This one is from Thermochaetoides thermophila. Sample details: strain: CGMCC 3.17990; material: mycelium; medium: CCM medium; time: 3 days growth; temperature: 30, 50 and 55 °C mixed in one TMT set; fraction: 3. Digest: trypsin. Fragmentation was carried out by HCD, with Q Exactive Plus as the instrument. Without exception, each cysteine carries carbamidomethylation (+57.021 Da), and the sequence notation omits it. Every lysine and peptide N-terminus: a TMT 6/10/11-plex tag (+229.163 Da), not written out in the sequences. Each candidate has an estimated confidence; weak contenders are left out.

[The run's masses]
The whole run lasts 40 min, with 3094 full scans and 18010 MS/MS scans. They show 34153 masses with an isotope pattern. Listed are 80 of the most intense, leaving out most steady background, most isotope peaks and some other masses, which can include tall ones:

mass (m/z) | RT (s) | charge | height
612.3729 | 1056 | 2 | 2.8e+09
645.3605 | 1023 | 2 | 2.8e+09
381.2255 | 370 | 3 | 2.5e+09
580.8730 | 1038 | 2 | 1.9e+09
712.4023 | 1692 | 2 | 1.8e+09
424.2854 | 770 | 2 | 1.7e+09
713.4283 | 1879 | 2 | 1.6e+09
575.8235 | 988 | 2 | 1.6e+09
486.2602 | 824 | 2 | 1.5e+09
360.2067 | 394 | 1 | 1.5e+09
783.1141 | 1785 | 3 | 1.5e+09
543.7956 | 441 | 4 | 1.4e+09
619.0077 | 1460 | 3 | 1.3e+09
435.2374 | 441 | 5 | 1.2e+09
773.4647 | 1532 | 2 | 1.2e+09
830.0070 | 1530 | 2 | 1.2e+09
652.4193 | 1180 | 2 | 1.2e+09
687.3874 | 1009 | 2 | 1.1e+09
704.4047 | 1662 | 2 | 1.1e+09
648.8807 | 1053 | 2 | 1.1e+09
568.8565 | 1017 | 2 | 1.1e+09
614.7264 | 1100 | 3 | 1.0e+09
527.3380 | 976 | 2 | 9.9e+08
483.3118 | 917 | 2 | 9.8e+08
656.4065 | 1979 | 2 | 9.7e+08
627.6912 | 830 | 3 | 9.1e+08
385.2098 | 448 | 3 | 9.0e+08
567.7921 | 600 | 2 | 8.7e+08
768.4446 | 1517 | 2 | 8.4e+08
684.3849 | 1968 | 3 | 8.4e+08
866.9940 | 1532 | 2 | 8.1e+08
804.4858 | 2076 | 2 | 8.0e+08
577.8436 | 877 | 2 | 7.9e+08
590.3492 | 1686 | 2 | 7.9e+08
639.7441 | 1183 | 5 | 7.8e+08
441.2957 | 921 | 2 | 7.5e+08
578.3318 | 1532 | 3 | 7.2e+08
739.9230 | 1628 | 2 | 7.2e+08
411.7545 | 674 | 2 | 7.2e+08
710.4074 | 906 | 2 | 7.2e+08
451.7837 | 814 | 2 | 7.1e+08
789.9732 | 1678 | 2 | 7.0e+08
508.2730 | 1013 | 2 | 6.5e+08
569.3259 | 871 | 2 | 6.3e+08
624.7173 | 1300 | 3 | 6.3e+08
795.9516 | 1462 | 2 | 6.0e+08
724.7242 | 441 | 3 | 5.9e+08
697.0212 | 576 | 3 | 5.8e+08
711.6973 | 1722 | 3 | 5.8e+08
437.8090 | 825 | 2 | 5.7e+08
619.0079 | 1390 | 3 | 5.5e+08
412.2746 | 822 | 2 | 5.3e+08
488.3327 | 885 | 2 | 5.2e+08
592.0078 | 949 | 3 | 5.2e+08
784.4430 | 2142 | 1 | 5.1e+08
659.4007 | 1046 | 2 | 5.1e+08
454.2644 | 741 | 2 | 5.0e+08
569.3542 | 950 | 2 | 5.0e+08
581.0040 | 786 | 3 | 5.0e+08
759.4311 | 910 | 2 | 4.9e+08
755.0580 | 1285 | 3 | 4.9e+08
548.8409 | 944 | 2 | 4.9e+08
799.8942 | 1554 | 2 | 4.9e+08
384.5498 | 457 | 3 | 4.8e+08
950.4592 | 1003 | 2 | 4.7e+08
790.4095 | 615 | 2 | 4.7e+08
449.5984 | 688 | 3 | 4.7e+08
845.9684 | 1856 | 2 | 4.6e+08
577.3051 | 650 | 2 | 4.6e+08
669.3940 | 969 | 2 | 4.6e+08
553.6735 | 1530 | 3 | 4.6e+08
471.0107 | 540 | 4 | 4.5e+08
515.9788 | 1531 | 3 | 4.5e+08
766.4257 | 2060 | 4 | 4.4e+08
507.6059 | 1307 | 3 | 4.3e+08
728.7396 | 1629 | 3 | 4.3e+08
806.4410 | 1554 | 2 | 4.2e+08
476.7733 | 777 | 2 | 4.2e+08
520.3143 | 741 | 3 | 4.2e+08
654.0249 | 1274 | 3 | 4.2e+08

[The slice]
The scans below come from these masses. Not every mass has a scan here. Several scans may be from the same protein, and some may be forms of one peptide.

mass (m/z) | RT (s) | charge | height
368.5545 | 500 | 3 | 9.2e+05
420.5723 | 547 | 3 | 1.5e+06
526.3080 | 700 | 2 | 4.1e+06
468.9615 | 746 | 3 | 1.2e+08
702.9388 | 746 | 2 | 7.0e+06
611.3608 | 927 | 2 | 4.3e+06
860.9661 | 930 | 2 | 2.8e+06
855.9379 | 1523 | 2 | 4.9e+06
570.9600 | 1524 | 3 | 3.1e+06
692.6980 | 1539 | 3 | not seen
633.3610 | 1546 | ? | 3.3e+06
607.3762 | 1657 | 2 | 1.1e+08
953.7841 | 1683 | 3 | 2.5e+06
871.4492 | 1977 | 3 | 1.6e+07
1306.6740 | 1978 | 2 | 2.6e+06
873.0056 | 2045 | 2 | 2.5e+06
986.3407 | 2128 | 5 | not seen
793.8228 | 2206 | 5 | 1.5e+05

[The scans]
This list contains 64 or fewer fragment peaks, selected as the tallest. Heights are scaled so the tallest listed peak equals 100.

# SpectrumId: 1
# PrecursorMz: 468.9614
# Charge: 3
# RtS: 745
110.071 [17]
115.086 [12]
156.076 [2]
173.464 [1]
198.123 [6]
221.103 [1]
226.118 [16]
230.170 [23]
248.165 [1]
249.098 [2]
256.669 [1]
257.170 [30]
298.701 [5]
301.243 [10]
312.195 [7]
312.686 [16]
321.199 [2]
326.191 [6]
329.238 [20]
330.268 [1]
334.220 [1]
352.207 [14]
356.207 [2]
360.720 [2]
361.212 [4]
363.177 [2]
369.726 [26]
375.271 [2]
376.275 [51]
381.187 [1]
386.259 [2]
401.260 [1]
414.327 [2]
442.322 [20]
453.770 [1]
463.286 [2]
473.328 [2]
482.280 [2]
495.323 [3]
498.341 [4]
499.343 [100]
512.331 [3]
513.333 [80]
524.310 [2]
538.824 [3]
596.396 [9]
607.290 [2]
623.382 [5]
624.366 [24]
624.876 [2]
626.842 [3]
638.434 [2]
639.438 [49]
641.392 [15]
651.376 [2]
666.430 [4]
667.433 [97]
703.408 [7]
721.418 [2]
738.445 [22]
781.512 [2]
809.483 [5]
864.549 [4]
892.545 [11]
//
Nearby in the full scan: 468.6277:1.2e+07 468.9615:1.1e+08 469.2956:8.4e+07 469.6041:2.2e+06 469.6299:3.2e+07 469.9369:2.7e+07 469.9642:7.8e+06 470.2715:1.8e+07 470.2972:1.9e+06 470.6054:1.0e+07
Peptide: VLGPAPQHK
P(correct): 99%
Interpreted peaks:
- 110.071: immonium H
- 198.123: internal PQ-CO
- 226.118: internal PQ
- 230.170: tag ion
- 257.170: y2^2
- 301.243: a1
- 312.686: y3-NH3^2
- 321.199: y3^2
- 329.238: b1
- 361.212: y4-NH3^2
- 363.177: internal PQH
- 369.726: y4^2
- 376.275: y1
- 414.327: a2
- 442.322: b2
- 453.770: y6^2
- 463.286: precursor-NH3^3
- 482.280: y7^2
- 495.323: y2-H2O
- 499.343: b3
- 513.333: y2
- 538.824: y8^2
- 596.396: b4
- 623.382: y3-H2O
- 624.366: y3-NH3
- 639.438: a5
- 641.392: y3
- 667.433: b5
- 721.418: y4-NH3
- 738.445: y4
- 809.483: y5
- 864.549: a7
- 892.545: b7

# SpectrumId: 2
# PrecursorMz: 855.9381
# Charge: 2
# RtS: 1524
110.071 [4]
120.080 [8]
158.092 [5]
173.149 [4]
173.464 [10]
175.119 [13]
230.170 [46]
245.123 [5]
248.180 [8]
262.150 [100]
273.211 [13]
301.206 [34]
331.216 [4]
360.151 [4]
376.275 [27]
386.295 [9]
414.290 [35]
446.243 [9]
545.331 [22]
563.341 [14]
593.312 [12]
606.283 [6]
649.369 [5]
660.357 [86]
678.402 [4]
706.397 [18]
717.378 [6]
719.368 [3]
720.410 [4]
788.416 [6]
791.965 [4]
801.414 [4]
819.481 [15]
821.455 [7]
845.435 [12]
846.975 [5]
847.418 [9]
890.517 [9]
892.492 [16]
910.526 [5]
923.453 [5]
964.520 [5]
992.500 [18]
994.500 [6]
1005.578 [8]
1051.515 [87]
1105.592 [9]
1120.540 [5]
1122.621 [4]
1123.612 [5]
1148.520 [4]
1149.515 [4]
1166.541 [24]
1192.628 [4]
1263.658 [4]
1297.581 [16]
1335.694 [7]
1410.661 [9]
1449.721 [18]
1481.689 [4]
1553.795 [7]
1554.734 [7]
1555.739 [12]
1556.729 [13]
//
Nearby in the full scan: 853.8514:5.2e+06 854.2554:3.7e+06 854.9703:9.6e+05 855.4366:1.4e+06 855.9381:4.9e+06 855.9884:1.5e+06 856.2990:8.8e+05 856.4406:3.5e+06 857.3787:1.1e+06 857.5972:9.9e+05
Peptide: ALMN[+0.9840]GAGFISAADSR
P(correct): 99%
Interpreted peaks:
- 120.080: immonium F
- 158.092: y1-NH3
- 175.119: y1
- 230.170: tag ion
- 245.123: y2-NH3
- 262.150: y2
- 273.211: a1
- 301.206: b1
- 360.151: y3-NH3
- 386.295: a2
- 414.290: b2
- 545.331: b3
- 606.283: y6
- 660.357: b4
- 717.378: b5
- 719.368: y7
- 788.416: b6
- 845.435: b7
- 847.418: precursor-NH3^2
- 923.453: y9
- 992.500: b8
- 994.500: y10
- 1051.515: y11
- 1105.592: b9
- 1149.515: y12-NH3
- 1166.541: y12
- 1192.628: b10
- 1263.658: b11
- 1297.581: y13
- 1410.661: y14
- 1449.721: b13

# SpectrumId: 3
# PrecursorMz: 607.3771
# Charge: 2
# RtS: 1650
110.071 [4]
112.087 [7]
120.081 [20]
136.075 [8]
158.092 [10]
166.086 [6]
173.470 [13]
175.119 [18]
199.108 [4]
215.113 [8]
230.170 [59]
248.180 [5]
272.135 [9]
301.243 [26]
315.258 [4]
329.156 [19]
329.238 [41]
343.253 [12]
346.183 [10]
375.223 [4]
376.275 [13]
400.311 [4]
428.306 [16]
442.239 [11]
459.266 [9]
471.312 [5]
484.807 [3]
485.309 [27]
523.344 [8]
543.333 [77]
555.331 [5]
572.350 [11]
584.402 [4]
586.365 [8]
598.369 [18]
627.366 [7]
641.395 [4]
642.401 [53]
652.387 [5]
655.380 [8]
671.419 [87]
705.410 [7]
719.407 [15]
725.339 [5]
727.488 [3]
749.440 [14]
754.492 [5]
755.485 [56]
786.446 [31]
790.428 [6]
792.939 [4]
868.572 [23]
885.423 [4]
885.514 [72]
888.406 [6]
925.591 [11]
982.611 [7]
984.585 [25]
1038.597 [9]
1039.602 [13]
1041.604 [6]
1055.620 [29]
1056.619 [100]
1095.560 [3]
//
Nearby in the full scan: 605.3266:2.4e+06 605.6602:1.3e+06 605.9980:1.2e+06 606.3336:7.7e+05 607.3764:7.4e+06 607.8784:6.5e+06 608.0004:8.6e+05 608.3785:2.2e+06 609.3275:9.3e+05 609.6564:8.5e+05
Peptide: VVDVILGGGR
P(correct): 99%
Interpreted peaks:
- 112.087: immonium R-NH3
- 158.092: y1-NH3
- 175.119: y1
- 215.113: y2-NH3
- 230.170: tag ion
- 272.135: y3-NH3
- 301.243: a1
- 329.156: y4-NH3
- 329.238: b1
- 346.183: y4
- 400.311: a2
- 428.306: b2
- 442.239: y5-NH3
- 459.266: y5
- 543.333: b3
- 572.350: y6
- 598.369: precursor-H2O^2
- 642.401: b4
- 671.419: y7
- 727.488: a5
- 755.485: b5
- 786.446: y8
- 868.572: b6
- 885.514: y9
- 925.591: b7
- 982.611: b8

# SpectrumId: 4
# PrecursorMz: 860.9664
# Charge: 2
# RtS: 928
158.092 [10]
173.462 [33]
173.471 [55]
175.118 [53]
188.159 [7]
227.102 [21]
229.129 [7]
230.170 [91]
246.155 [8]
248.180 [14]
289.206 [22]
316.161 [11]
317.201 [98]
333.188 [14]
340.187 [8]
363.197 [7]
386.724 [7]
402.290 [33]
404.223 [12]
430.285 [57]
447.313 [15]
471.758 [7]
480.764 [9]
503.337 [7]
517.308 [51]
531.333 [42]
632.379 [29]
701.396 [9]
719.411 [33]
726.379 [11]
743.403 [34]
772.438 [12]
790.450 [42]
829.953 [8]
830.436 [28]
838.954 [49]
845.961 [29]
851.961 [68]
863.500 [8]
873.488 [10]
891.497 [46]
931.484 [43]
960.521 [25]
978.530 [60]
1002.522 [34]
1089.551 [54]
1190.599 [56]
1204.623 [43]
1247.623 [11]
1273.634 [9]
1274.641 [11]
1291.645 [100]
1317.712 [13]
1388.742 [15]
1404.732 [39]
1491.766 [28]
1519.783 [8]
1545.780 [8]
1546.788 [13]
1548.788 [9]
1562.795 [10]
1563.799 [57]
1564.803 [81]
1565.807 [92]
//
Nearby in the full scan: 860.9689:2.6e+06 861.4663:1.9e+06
Peptide: SITTSATSPELASAR
P(correct): 99%
Interpreted peaks:
- 158.092: y1-NH3
- 175.118: y1
- 227.102: internal PE
- 229.129: y2-NH3
- 230.170: tag ion
- 246.155: y2
- 289.206: a1
- 316.161: y3-NH3
- 317.201: b1
- 333.188: y3
- 340.187: internal PEL
- 363.197: y7-H2O^2
- 402.290: a2
- 404.223: y4
- 430.285: b2
- 503.337: a3
- 517.308: y5
- 531.333: b3
- 632.379: b4
- 701.396: b5-H2O
- 719.411: b5
- 726.379: y7-NH3
- 743.403: y7
- 772.438: b6-H2O
- 790.450: b6
- 830.436: y8
- 851.961: precursor-H2O^2
- 863.500: a7
- 873.488: b7-H2O
- 891.497: b7
- 931.484: y9
- 960.521: b8-H2O
- 978.530: b8
- 1002.522: y10
- 1089.551: y11
- 1190.599: y12
- 1204.623: b10
- 1273.634: y13-H2O
- 1274.641: y13-H2O iso1
- 1291.645: y13
- 1317.712: b11
- 1388.742: b12
- 1404.732: y14

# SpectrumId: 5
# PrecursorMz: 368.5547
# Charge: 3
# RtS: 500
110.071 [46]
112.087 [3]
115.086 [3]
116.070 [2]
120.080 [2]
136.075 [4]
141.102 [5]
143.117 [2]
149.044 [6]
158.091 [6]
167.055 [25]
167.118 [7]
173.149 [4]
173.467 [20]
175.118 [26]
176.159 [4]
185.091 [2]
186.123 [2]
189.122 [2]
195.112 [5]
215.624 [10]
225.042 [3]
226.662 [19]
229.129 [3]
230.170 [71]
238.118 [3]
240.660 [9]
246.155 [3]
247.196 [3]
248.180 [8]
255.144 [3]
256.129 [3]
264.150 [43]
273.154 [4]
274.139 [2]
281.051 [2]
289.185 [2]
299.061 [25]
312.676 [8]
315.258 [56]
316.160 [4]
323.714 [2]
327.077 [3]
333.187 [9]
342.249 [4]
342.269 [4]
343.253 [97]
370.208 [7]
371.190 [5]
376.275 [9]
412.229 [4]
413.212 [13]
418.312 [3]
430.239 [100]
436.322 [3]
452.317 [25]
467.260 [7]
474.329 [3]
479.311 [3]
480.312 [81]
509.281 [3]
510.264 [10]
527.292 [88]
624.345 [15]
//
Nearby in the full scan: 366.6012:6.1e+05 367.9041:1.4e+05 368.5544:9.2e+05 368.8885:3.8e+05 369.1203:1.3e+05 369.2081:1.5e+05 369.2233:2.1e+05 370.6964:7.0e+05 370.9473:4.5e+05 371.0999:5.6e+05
Peptide: IHPPPSAR
P(correct): 99%
Interpreted peaks:
- 110.071: immonium H
- 112.087: immonium R-NH3
- 158.091: y1-NH3
- 167.118: internal PP-CO
- 175.118: y1
- 185.091: internal PS
- 195.112: internal PP
- 215.624: y4^2
- 229.129: y2-NH3
- 230.170: tag ion
- 238.118: internal PSA-H2O
- 240.660: b2^2
- 246.155: y2
- 255.144: y5-H2O^2
- 256.129: internal PSA
- 264.150: y5^2
- 289.185: b3^2
- 312.676: y6^2
- 315.258: a1
- 316.160: y3-NH3
- 333.187: y3
- 343.253: b1
- 412.229: y4-H2O
- 413.212: y4-NH3
- 430.239: y4
- 452.317: a2
- 480.312: b2
- 509.281: y5-H2O
- 510.264: y5-NH3
- 527.292: y5
- 624.345: y6

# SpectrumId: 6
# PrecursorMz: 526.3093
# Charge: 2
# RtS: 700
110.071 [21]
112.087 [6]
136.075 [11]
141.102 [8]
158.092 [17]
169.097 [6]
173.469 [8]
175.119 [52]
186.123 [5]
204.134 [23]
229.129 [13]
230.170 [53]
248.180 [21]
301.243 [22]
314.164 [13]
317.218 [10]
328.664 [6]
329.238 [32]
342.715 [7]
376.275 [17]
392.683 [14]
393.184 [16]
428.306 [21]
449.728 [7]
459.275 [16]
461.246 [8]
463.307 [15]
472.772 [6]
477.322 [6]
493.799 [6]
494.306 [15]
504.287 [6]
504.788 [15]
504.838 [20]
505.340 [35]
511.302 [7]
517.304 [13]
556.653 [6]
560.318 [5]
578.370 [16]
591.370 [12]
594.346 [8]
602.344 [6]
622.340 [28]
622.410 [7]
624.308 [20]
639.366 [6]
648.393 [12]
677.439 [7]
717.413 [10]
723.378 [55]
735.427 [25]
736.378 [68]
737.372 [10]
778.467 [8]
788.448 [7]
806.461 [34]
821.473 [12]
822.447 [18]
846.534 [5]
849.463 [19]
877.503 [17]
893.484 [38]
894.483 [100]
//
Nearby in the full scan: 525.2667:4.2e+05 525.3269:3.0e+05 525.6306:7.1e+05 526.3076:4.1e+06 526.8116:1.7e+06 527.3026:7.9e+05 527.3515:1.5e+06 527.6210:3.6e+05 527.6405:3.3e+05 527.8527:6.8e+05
Peptide: VVYGSAAR
P(correct): 99%
Interpreted peaks:
- 112.087: immonium R-NH3
- 136.075: immonium Y
- 158.092: y1-NH3
- 175.119: y1
- 229.129: y2-NH3
- 230.170: tag ion
- 301.243: a1
- 329.238: b1
- 428.306: b2
- 461.246: y5
- 517.304: precursor-H2O^2
- 591.370: b3
- 624.308: y6
- 648.393: b4
- 717.413: b5-H2O
- 723.378: y7
- 735.427: b5
- 778.467: a6
- 788.448: b6-H2O
- 806.461: b6
- 877.503: b7

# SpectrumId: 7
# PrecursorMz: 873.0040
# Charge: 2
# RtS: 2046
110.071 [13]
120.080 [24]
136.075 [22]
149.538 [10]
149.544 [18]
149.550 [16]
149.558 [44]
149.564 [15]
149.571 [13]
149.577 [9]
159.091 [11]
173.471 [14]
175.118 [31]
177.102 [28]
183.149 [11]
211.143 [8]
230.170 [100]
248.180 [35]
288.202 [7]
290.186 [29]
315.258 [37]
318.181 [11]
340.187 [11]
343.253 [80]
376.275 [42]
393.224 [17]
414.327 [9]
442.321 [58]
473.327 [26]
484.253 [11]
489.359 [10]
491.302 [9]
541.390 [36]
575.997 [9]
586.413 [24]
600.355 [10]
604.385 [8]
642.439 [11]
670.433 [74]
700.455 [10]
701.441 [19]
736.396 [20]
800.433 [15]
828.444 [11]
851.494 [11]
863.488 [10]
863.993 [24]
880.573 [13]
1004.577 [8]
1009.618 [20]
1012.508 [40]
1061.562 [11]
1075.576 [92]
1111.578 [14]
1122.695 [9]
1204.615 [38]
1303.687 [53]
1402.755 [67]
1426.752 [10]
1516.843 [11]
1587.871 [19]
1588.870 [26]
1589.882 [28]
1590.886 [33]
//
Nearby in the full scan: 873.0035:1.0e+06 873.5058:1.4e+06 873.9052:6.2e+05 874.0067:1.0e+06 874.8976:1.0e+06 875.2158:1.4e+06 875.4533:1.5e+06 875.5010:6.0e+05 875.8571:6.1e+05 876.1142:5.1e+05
Peptide: IVVEPLELTQ[+0.9840]AFR
P(correct): 98%
Interpreted peaks:
- 120.080: immonium F
- 175.118: y1
- 183.149: internal PL-CO
- 211.143: internal PL
- 230.170: tag ion
- 315.258: a1
- 340.187: internal EPL
- 343.253: b1
- 393.224: y3
- 414.327: a2
- 442.321: b2
- 541.390: b3
- 642.439: a4
- 670.433: b4
- 736.396: y6
- 863.993: precursor-H2O^2
- 880.573: b6
- 1009.618: b7
- 1075.576: y9
- 1122.695: b8
- 1204.615: y10
- 1303.687: y11
- 1402.755: y12

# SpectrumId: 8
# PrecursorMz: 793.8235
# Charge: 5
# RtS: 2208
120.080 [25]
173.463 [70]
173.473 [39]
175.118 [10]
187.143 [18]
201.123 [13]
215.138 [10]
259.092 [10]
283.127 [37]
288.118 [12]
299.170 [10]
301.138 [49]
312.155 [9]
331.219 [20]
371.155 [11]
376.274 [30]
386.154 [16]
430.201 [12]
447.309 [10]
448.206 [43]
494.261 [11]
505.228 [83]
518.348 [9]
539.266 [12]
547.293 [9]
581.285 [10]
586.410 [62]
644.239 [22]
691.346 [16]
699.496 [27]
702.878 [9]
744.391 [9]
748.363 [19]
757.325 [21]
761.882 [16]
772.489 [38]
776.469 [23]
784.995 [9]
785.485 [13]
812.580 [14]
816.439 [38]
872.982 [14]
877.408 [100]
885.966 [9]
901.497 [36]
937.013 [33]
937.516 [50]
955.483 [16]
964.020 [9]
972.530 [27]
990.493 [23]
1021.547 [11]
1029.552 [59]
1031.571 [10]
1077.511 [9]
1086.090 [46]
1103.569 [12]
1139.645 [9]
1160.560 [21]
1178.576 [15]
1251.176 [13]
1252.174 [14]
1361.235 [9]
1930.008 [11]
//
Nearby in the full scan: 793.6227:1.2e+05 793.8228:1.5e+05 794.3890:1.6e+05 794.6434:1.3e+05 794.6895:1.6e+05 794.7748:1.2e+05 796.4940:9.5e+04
Peptide: DTTGSGELSTITADTLINAAGLGAVAVHNMIVPPDRR picked at isotope +2
P(correct): 90%
Interpreted peaks:
- 175.118: y1
- 288.118: internal TAD
- 299.170: internal INA
- 331.219: y2
- 547.293: b3
- 691.346: b5
- 702.878: y12^2
- 748.363: b6
- 816.439: y15^2
- 872.982: y16^2
- 877.408: b7
- 901.497: y17^2
- 937.013: y18^2
- 937.516: y18^2 iso1
- 964.020: y19-NH3^2
- 972.530: y19^2
- 990.493: b8
- 1029.552: y20^2
- 1077.511: b9
- 1086.090: y21^2
- 1160.560: b10-H2O
- 1178.576: b10

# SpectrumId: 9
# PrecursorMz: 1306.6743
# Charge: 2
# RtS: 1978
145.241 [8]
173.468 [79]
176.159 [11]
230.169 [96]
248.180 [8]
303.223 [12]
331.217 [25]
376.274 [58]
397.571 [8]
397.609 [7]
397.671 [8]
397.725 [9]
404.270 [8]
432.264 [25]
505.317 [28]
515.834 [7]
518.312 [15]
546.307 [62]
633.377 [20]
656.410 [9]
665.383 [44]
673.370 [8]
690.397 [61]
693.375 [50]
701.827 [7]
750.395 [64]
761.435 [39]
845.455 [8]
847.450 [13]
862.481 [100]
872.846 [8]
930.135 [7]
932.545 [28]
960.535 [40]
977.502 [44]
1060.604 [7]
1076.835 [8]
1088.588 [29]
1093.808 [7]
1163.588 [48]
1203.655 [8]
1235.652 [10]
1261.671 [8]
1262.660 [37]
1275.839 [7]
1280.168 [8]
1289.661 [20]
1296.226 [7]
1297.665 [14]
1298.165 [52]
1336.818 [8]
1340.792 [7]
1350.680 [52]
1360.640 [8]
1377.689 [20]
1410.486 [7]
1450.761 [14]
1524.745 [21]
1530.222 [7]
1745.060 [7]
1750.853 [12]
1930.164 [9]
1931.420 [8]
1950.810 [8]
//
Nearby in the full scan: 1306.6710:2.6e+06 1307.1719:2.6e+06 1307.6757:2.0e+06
Peptide: TTNFGPIQFDVWDTAGQEK
P(correct): 99%
Interpreted peaks:
- 230.169: tag ion
- 303.223: a1
- 331.217: b1
- 376.274: y1
- 404.270: a2
- 432.264: b2
- 505.317: y2
- 518.312: a3
- 546.307: b3
- 633.377: y3
- 665.383: a4
- 673.370: y4-NH3
- 690.397: y4
- 693.375: b4
- 750.395: b5
- 761.435: y5
- 845.455: y6-NH3
- 847.450: b6
- 862.481: y6
- 960.535: b7
- 977.502: y7
- 1088.588: b8
- 1163.588: y8
- 1235.652: b9
- 1262.660: y9
- 1297.665: precursor-H2O^2
- 1298.165: precursor-NH3^2
- 1350.680: b10
- 1360.640: y10-NH3
- 1377.689: y10
- 1524.745: y11
- 1750.853: b13

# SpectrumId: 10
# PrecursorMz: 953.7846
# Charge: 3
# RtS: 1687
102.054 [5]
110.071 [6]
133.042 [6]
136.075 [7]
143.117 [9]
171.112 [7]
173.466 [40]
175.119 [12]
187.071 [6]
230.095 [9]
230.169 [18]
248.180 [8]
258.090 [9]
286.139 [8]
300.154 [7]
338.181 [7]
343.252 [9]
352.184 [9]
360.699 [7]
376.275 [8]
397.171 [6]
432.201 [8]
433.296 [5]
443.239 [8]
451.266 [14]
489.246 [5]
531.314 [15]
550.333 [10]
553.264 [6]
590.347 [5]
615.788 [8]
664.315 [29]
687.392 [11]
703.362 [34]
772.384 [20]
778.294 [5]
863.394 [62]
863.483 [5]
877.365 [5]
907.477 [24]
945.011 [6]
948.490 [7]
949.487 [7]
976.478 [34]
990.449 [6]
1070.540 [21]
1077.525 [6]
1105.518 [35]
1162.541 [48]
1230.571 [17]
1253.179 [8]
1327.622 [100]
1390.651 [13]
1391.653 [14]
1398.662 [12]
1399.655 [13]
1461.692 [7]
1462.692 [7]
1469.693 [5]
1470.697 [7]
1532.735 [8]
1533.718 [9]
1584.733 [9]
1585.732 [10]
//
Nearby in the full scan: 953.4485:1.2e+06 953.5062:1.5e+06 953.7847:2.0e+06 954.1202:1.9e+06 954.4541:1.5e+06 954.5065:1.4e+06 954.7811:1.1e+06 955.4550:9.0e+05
Peptide: LGMGDCLEGIDAAPCYGYHVIYR
P(correct): 99%
Interpreted peaks:
- 102.054: immonium E
- 110.071: immonium H
- 133.042: immonium C(cam)
- 136.075: immonium Y
- 143.117: internal GI-CO
- 171.112: internal GI
- 175.119: y1
- 187.071: internal EG
- 230.095: internal PC-CO
- 230.169: tag ion
- 258.090: internal PC
- 286.139: internal GID
- 300.154: internal LEG
- 338.181: y2
- 343.252: b1
- 451.266: y3
- 531.314: b3
- 550.333: y4
- 615.788: y9^2
- 664.315: y10^2
- 687.392: y5
- 703.362: b5
- 778.294: internal PCYGYH
- 863.394: b6
- 907.477: y7
- 976.478: b7
- 1070.540: y8
- 1077.525: a8
- 1105.518: b8
- 1162.541: b9
- 1230.571: y9
- 1327.622: y10
- 1390.651: b11
- 1391.653: b11 iso1
- 1398.662: y11
- 1399.655: y11 iso1
- 1461.692: b12
- 1462.692: b12 iso1
- 1469.693: y12
- 1470.697: y12 iso1
- 1532.735: b13
- 1584.733: y13
- 1585.732: y13 iso1

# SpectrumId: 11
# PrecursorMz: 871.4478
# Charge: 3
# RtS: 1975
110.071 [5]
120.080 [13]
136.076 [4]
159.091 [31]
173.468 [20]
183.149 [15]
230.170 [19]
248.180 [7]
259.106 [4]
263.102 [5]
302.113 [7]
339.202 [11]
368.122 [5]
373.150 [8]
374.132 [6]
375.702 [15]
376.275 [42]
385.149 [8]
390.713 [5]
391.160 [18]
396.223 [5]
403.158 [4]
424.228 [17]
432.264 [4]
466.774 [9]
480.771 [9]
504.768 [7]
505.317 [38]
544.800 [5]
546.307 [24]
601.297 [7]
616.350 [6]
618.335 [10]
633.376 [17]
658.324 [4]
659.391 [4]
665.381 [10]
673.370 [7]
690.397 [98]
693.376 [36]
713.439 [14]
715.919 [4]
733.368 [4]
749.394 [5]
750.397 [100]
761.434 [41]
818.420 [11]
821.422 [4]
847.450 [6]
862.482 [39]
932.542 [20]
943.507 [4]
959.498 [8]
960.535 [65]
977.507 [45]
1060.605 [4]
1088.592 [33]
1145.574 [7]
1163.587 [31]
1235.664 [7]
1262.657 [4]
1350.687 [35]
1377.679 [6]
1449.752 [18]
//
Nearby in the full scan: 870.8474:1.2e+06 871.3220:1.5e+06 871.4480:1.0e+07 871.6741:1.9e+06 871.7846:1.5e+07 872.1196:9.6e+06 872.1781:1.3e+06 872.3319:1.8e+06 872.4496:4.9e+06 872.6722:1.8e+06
The same neutral mass as scan 9, in a different charge state and at about the same time. Shared peaks include scan 9's y3, y4, y5, y6, y7, y8, y9 and y10.
Peptide: TTNFGPIQFDVWDTAGQEK
P(correct): 99%
Interpreted peaks:
- 120.080: immonium F
- 159.091: immonium W
- 230.170: tag ion
- 263.102: internal FD
- 302.113: internal WD
- 339.202: internal PIQ
- 376.275: y1
- 385.149: internal WDT-H2O
- 391.160: internal QFD
- 396.223: internal GPIQ
- 403.158: internal WDT
- 432.264: b2
- 505.317: y2
- 546.307: b3
- 601.297: internal PIQFD
- 616.350: y3-NH3
- 633.376: y3
- 665.381: a4
- 673.370: y4-NH3
- 690.397: y4
- 693.376: b4
- 733.368: b5-NH3
- 750.397: b5
- 761.434: y5
- 847.450: b6
- 862.482: y6
- 932.542: a7
- 943.507: b7-NH3
- 959.498: y7-H2O
- 960.535: b7
- 977.507: y7
- 1088.592: b8
- 1145.574: y8-H2O
- 1163.587: y8
- 1235.664: b9
- 1262.657: y9
- 1350.687: b10
- 1377.679: y10
- 1449.752: b11

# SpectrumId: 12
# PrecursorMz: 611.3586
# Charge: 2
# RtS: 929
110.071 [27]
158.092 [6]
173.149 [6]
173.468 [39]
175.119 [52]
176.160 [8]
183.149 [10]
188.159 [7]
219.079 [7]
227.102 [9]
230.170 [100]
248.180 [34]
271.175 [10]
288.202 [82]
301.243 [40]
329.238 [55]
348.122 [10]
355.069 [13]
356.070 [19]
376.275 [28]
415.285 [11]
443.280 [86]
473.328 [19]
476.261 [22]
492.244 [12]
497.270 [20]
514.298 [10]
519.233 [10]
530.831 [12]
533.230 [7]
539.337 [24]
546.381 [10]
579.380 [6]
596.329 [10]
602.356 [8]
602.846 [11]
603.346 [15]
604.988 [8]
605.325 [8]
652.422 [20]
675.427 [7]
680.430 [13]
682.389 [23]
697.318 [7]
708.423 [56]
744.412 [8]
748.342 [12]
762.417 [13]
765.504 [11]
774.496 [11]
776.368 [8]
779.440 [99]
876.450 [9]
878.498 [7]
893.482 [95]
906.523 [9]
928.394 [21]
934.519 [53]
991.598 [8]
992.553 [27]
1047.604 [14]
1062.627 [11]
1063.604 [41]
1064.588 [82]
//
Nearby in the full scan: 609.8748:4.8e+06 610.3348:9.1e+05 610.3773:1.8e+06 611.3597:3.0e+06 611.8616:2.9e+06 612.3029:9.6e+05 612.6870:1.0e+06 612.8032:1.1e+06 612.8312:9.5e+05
Peptide: VNPPAPELR
P(correct): 99%
Interpreted peaks:
- 158.092: y1-NH3
- 175.119: y1
- 227.102: internal PE
- 230.170: tag ion
- 271.175: y2-NH3
- 288.202: y2
- 301.243: a1
- 329.238: b1
- 415.285: a2
- 443.280: b2
- 492.244: internal PPAPE
- 497.270: y4-NH3
- 514.298: y4
- 602.356: precursor-H2O^2
- 602.846: precursor-NH3^2
- 603.346: precursor-NH3^2 iso1
- 605.325: internal PPAPEL
- 680.430: a5
- 682.389: y6
- 708.423: b5
- 762.417: y7-NH3
- 779.440: y7
- 876.450: y8-NH3
- 893.482: y8
- 906.523: a7
- 934.519: b7
- 1047.604: b8

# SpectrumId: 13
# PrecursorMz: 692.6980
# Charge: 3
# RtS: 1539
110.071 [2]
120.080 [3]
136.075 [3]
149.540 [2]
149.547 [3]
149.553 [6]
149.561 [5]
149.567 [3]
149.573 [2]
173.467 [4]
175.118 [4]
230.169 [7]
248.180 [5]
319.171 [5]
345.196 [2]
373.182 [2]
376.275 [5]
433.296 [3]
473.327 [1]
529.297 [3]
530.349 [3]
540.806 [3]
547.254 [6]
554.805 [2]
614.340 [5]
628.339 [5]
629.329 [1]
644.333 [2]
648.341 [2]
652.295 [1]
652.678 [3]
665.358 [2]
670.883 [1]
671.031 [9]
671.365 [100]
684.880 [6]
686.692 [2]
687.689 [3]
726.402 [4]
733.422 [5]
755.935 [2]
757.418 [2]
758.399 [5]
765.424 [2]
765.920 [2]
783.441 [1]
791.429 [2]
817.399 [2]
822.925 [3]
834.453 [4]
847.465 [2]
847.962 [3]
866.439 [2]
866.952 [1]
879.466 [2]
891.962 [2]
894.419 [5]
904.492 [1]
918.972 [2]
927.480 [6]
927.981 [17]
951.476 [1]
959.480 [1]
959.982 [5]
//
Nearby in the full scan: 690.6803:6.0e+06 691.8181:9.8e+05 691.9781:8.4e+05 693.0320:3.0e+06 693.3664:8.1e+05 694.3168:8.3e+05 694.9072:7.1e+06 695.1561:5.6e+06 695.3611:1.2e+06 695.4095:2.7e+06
Peptide: DSDKGFFLM[+15.9949]IEGSR
P(correct): 99%
Interpreted peaks:
- 120.080: immonium F
- 175.118: y1
- 230.169: tag ion
- 319.171: y3
- 345.196: b1
- 547.254: b3
- 554.805: b6^2
- 628.339: b7^2
- 644.333: y6-CH4SO
- 671.365: precursor-CH4SO^3
- 684.880: b8^2
- 686.692: precursor-H2O^3
- 733.422: y11-CH4SO^2
- 757.418: y7-CH4SO
- 758.399: b9^2
- 765.424: y11^2
- 765.920: y11^2 iso1
- 822.925: y12^2
- 834.453: y13-CH4SO^2
- 866.439: y13^2
- 879.466: b11^2
- 904.492: y8-CH4SO
- 951.476: b13^2

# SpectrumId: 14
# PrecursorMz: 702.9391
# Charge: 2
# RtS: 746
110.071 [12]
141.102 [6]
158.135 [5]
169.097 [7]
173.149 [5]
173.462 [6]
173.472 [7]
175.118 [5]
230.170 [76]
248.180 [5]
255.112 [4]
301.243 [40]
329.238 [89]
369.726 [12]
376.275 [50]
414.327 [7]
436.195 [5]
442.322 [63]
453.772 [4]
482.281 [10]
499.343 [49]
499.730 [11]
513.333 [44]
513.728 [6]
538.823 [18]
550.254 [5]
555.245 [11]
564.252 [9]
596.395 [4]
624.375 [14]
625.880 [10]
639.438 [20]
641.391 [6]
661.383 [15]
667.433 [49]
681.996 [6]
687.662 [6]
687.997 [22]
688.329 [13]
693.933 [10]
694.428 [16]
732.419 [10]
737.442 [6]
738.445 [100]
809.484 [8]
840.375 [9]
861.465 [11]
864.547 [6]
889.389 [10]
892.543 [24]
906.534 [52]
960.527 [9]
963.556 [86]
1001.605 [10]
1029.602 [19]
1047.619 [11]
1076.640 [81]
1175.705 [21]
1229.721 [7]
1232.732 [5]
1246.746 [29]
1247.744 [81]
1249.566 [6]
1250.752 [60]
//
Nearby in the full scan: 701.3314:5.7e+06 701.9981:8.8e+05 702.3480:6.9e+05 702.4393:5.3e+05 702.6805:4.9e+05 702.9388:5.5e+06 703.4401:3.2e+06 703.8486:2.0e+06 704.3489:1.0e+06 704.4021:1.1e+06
The same neutral mass as scan 1, at another charge and at about the same time. The peaks in common include scan 1's y2, y3, y4, y4^2, y5, y6^2, y7^2 and y8^2.
Peptide: VLGPAPQHK
P(correct): 99%
Interpreted peaks:
- 110.071: immonium H
- 141.102: internal PA-CO
- 169.097: internal PA
- 230.170: tag ion
- 301.243: a1
- 329.238: b1
- 369.726: y4^2
- 376.275: y1
- 414.327: a2
- 442.322: b2
- 453.772: y6^2
- 482.281: y7^2
- 499.343: b3
- 513.333: y2
- 538.823: y8^2
- 596.395: b4
- 639.438: a5
- 641.391: y3
- 667.433: b5
- 693.933: precursor-H2O^2
- 694.428: precursor-NH3^2
- 738.445: y4
- 809.484: y5
- 864.547: a7
- 892.543: b7
- 906.534: y6
- 963.556: y7
- 1001.605: a8
- 1029.602: b8
- 1076.640: y8

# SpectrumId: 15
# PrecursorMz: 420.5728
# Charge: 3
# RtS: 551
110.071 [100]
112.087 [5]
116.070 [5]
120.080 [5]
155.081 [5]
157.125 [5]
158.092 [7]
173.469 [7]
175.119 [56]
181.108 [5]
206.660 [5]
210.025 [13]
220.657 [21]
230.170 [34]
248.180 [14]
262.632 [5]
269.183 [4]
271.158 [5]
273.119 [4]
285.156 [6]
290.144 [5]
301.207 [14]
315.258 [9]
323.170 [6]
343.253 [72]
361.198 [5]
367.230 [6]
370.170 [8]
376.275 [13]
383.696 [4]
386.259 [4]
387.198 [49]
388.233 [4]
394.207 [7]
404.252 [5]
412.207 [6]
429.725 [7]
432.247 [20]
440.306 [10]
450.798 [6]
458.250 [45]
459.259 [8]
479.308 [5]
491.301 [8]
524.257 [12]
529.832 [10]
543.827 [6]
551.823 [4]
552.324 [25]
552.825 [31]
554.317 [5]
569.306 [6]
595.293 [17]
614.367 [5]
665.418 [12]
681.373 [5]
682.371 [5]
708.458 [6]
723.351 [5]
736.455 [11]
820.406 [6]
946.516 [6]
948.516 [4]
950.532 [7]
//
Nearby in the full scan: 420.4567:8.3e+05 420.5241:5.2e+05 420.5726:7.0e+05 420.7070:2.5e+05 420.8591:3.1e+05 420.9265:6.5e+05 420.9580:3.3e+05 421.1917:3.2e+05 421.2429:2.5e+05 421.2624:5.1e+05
Peptide: LPPQAHPDR
P(correct): 99%
Interpreted peaks:
- 110.071: immonium H
- 112.087: immonium R-NH3
- 158.092: y1-NH3
- 175.119: y1
- 230.170: tag ion
- 262.632: y4^2
- 273.119: y2-NH3
- 290.144: y2
- 315.258: a1
- 323.170: internal PPQ
- 343.253: b1
- 370.170: y3-NH3
- 387.198: y3
- 394.207: internal PPQA
- 440.306: b2
- 524.257: y4
- 595.293: y5
- 665.418: b4
- 708.458: a5
- 723.351: y6
- 736.455: b5
- 820.406: y7

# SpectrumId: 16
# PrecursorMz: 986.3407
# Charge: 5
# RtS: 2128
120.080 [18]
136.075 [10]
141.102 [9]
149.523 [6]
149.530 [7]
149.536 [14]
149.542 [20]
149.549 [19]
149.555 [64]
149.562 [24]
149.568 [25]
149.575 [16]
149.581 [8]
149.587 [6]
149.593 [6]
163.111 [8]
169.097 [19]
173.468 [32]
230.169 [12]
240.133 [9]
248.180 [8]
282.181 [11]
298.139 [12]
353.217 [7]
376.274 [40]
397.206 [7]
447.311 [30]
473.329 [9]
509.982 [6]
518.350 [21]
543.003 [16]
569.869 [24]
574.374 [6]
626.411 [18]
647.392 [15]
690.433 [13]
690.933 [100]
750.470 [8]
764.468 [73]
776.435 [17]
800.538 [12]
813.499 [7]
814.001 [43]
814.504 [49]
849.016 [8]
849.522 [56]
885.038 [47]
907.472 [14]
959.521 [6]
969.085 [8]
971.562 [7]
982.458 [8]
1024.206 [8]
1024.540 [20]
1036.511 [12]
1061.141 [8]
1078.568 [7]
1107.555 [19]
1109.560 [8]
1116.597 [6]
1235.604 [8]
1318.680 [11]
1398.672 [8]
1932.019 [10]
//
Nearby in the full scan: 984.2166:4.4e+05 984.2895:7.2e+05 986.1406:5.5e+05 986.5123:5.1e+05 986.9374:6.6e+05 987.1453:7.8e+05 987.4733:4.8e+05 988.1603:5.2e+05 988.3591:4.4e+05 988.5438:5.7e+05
Peptide: KLVGNPALEFVAAPALAPAEVQVDQNLLAQYQAEMEEAAK picked at isotope +3
P(correct): 90%
Interpreted peaks:
- 120.080: immonium F
- 136.075: immonium Y
- 141.102: internal PA-CO
- 169.097: internal PA
- 230.169: tag ion
- 240.133: internal AAP
- 282.181: internal PAL
- 298.139: internal PAE
- 353.217: internal APAL
- 376.274: y1
- 397.206: internal PAEV
- 447.311: y2
- 518.350: y3
- 569.869: b7^2
- 626.411: b8^2
- 647.392: y4
- 690.933: b9^2
- 764.468: b10^2
- 776.435: y5
- 814.001: b11^2
- 814.504: b11^2 iso1
- 849.522: b12^2
- 885.038: b13^2
- 907.472: y6
- 969.085: b15^2
- 1036.511: y7
- 1061.141: b17^2
- 1107.555: y8
- 1235.604: y9
- 1398.672: y10

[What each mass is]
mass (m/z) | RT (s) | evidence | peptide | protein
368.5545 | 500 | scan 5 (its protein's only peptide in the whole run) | IHPPPSAR | J domain-containing protein (G0SHI5) (rests on one peptide)
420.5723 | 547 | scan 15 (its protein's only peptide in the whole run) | LPPQAHPDR | Transcriptional regulatory protein RXT2 N-terminal domain-containing protein (G0SA35) (rests on one peptide)
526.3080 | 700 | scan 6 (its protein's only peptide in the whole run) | VVYGSAAR | Uncharacterized protein (G0SB01) (rests on one peptide)
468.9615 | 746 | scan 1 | VLGPAPQHK | Redoxin domain-containing protein (G0S2K2)
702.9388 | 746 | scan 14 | VLGPAPQHK | Redoxin domain-containing protein (G0S2K2)
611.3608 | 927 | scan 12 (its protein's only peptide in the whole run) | VNPPAPELR | Zn(2)-C6 fungal-type domain-containing protein (G0S229) (rests on one peptide)
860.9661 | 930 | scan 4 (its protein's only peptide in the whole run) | SITTSATSPELASAR | t-SNARE affecting a late Golgi compartment protein 1 (G0S7F2) (rests on one peptide)
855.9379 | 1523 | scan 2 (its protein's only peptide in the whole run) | ALMN[+0.9840]GAGFISAADSR | Lysophospholipase (G0SF37) (rests on one peptide)
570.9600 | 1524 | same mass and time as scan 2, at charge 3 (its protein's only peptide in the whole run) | ALMN[+0.9840]GAGFISAADSR | Lysophospholipase (G0SF37) (rests on one peptide)
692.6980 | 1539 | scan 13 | DSDKGFFLM[+15.9949]IEGSR | Alkaline phosphatase (G0S6W0)
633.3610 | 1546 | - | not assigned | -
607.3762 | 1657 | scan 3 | VVDVILGGGR | Alkaline phosphatase (G0S6W0)
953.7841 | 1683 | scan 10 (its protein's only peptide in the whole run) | LGMGDCLEGIDAAPCYGYHVIYR | Squalene monooxygenase (G0S5A1) (rests on one peptide)
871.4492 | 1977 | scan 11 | TTNFGPIQFDVWDTAGQEK | GTP-binding nuclear protein (G0SBL1)
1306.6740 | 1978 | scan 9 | TTNFGPIQFDVWDTAGQEK | GTP-binding nuclear protein (G0SBL1)
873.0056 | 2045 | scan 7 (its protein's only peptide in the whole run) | IVVEPLELTQ[+0.9840]AFR | NADH-ubiquinone oxidoreductase 30.4 kDa subunit-like protein (G0S8U1) (rests on one peptide)
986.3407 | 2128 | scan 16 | KLVGNPALEFVAAPALAPAEVQVDQNLLAQYQAEMEEAAK picked at isotope +3 | GTP-binding nuclear protein (G0SBL1)
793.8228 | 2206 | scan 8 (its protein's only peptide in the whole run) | DTTGSGELSTITADTLINAAGLGAVAVHNMIVPPDRR picked at isotope +2 | L-2-hydroxyglutarate dehydrogenase, mitochondrial (G0S5V5) (rests on one peptide)

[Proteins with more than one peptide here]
- Scans 3 and 13: 2 peptides of Alkaline phosphatase (CTHT_0027060, G0S6W0, Chaetomium thermophilum). These scans cover residues 787-796 and 889-902 of its 1143 residues.
- Scans 9, 11 and 16: 2 peptides of GTP-binding nuclear protein (CTHT_0053970, G0SBL1, Chaetomium thermophilum). These scans cover residues 53-71 and 167-206 of its 216 residues.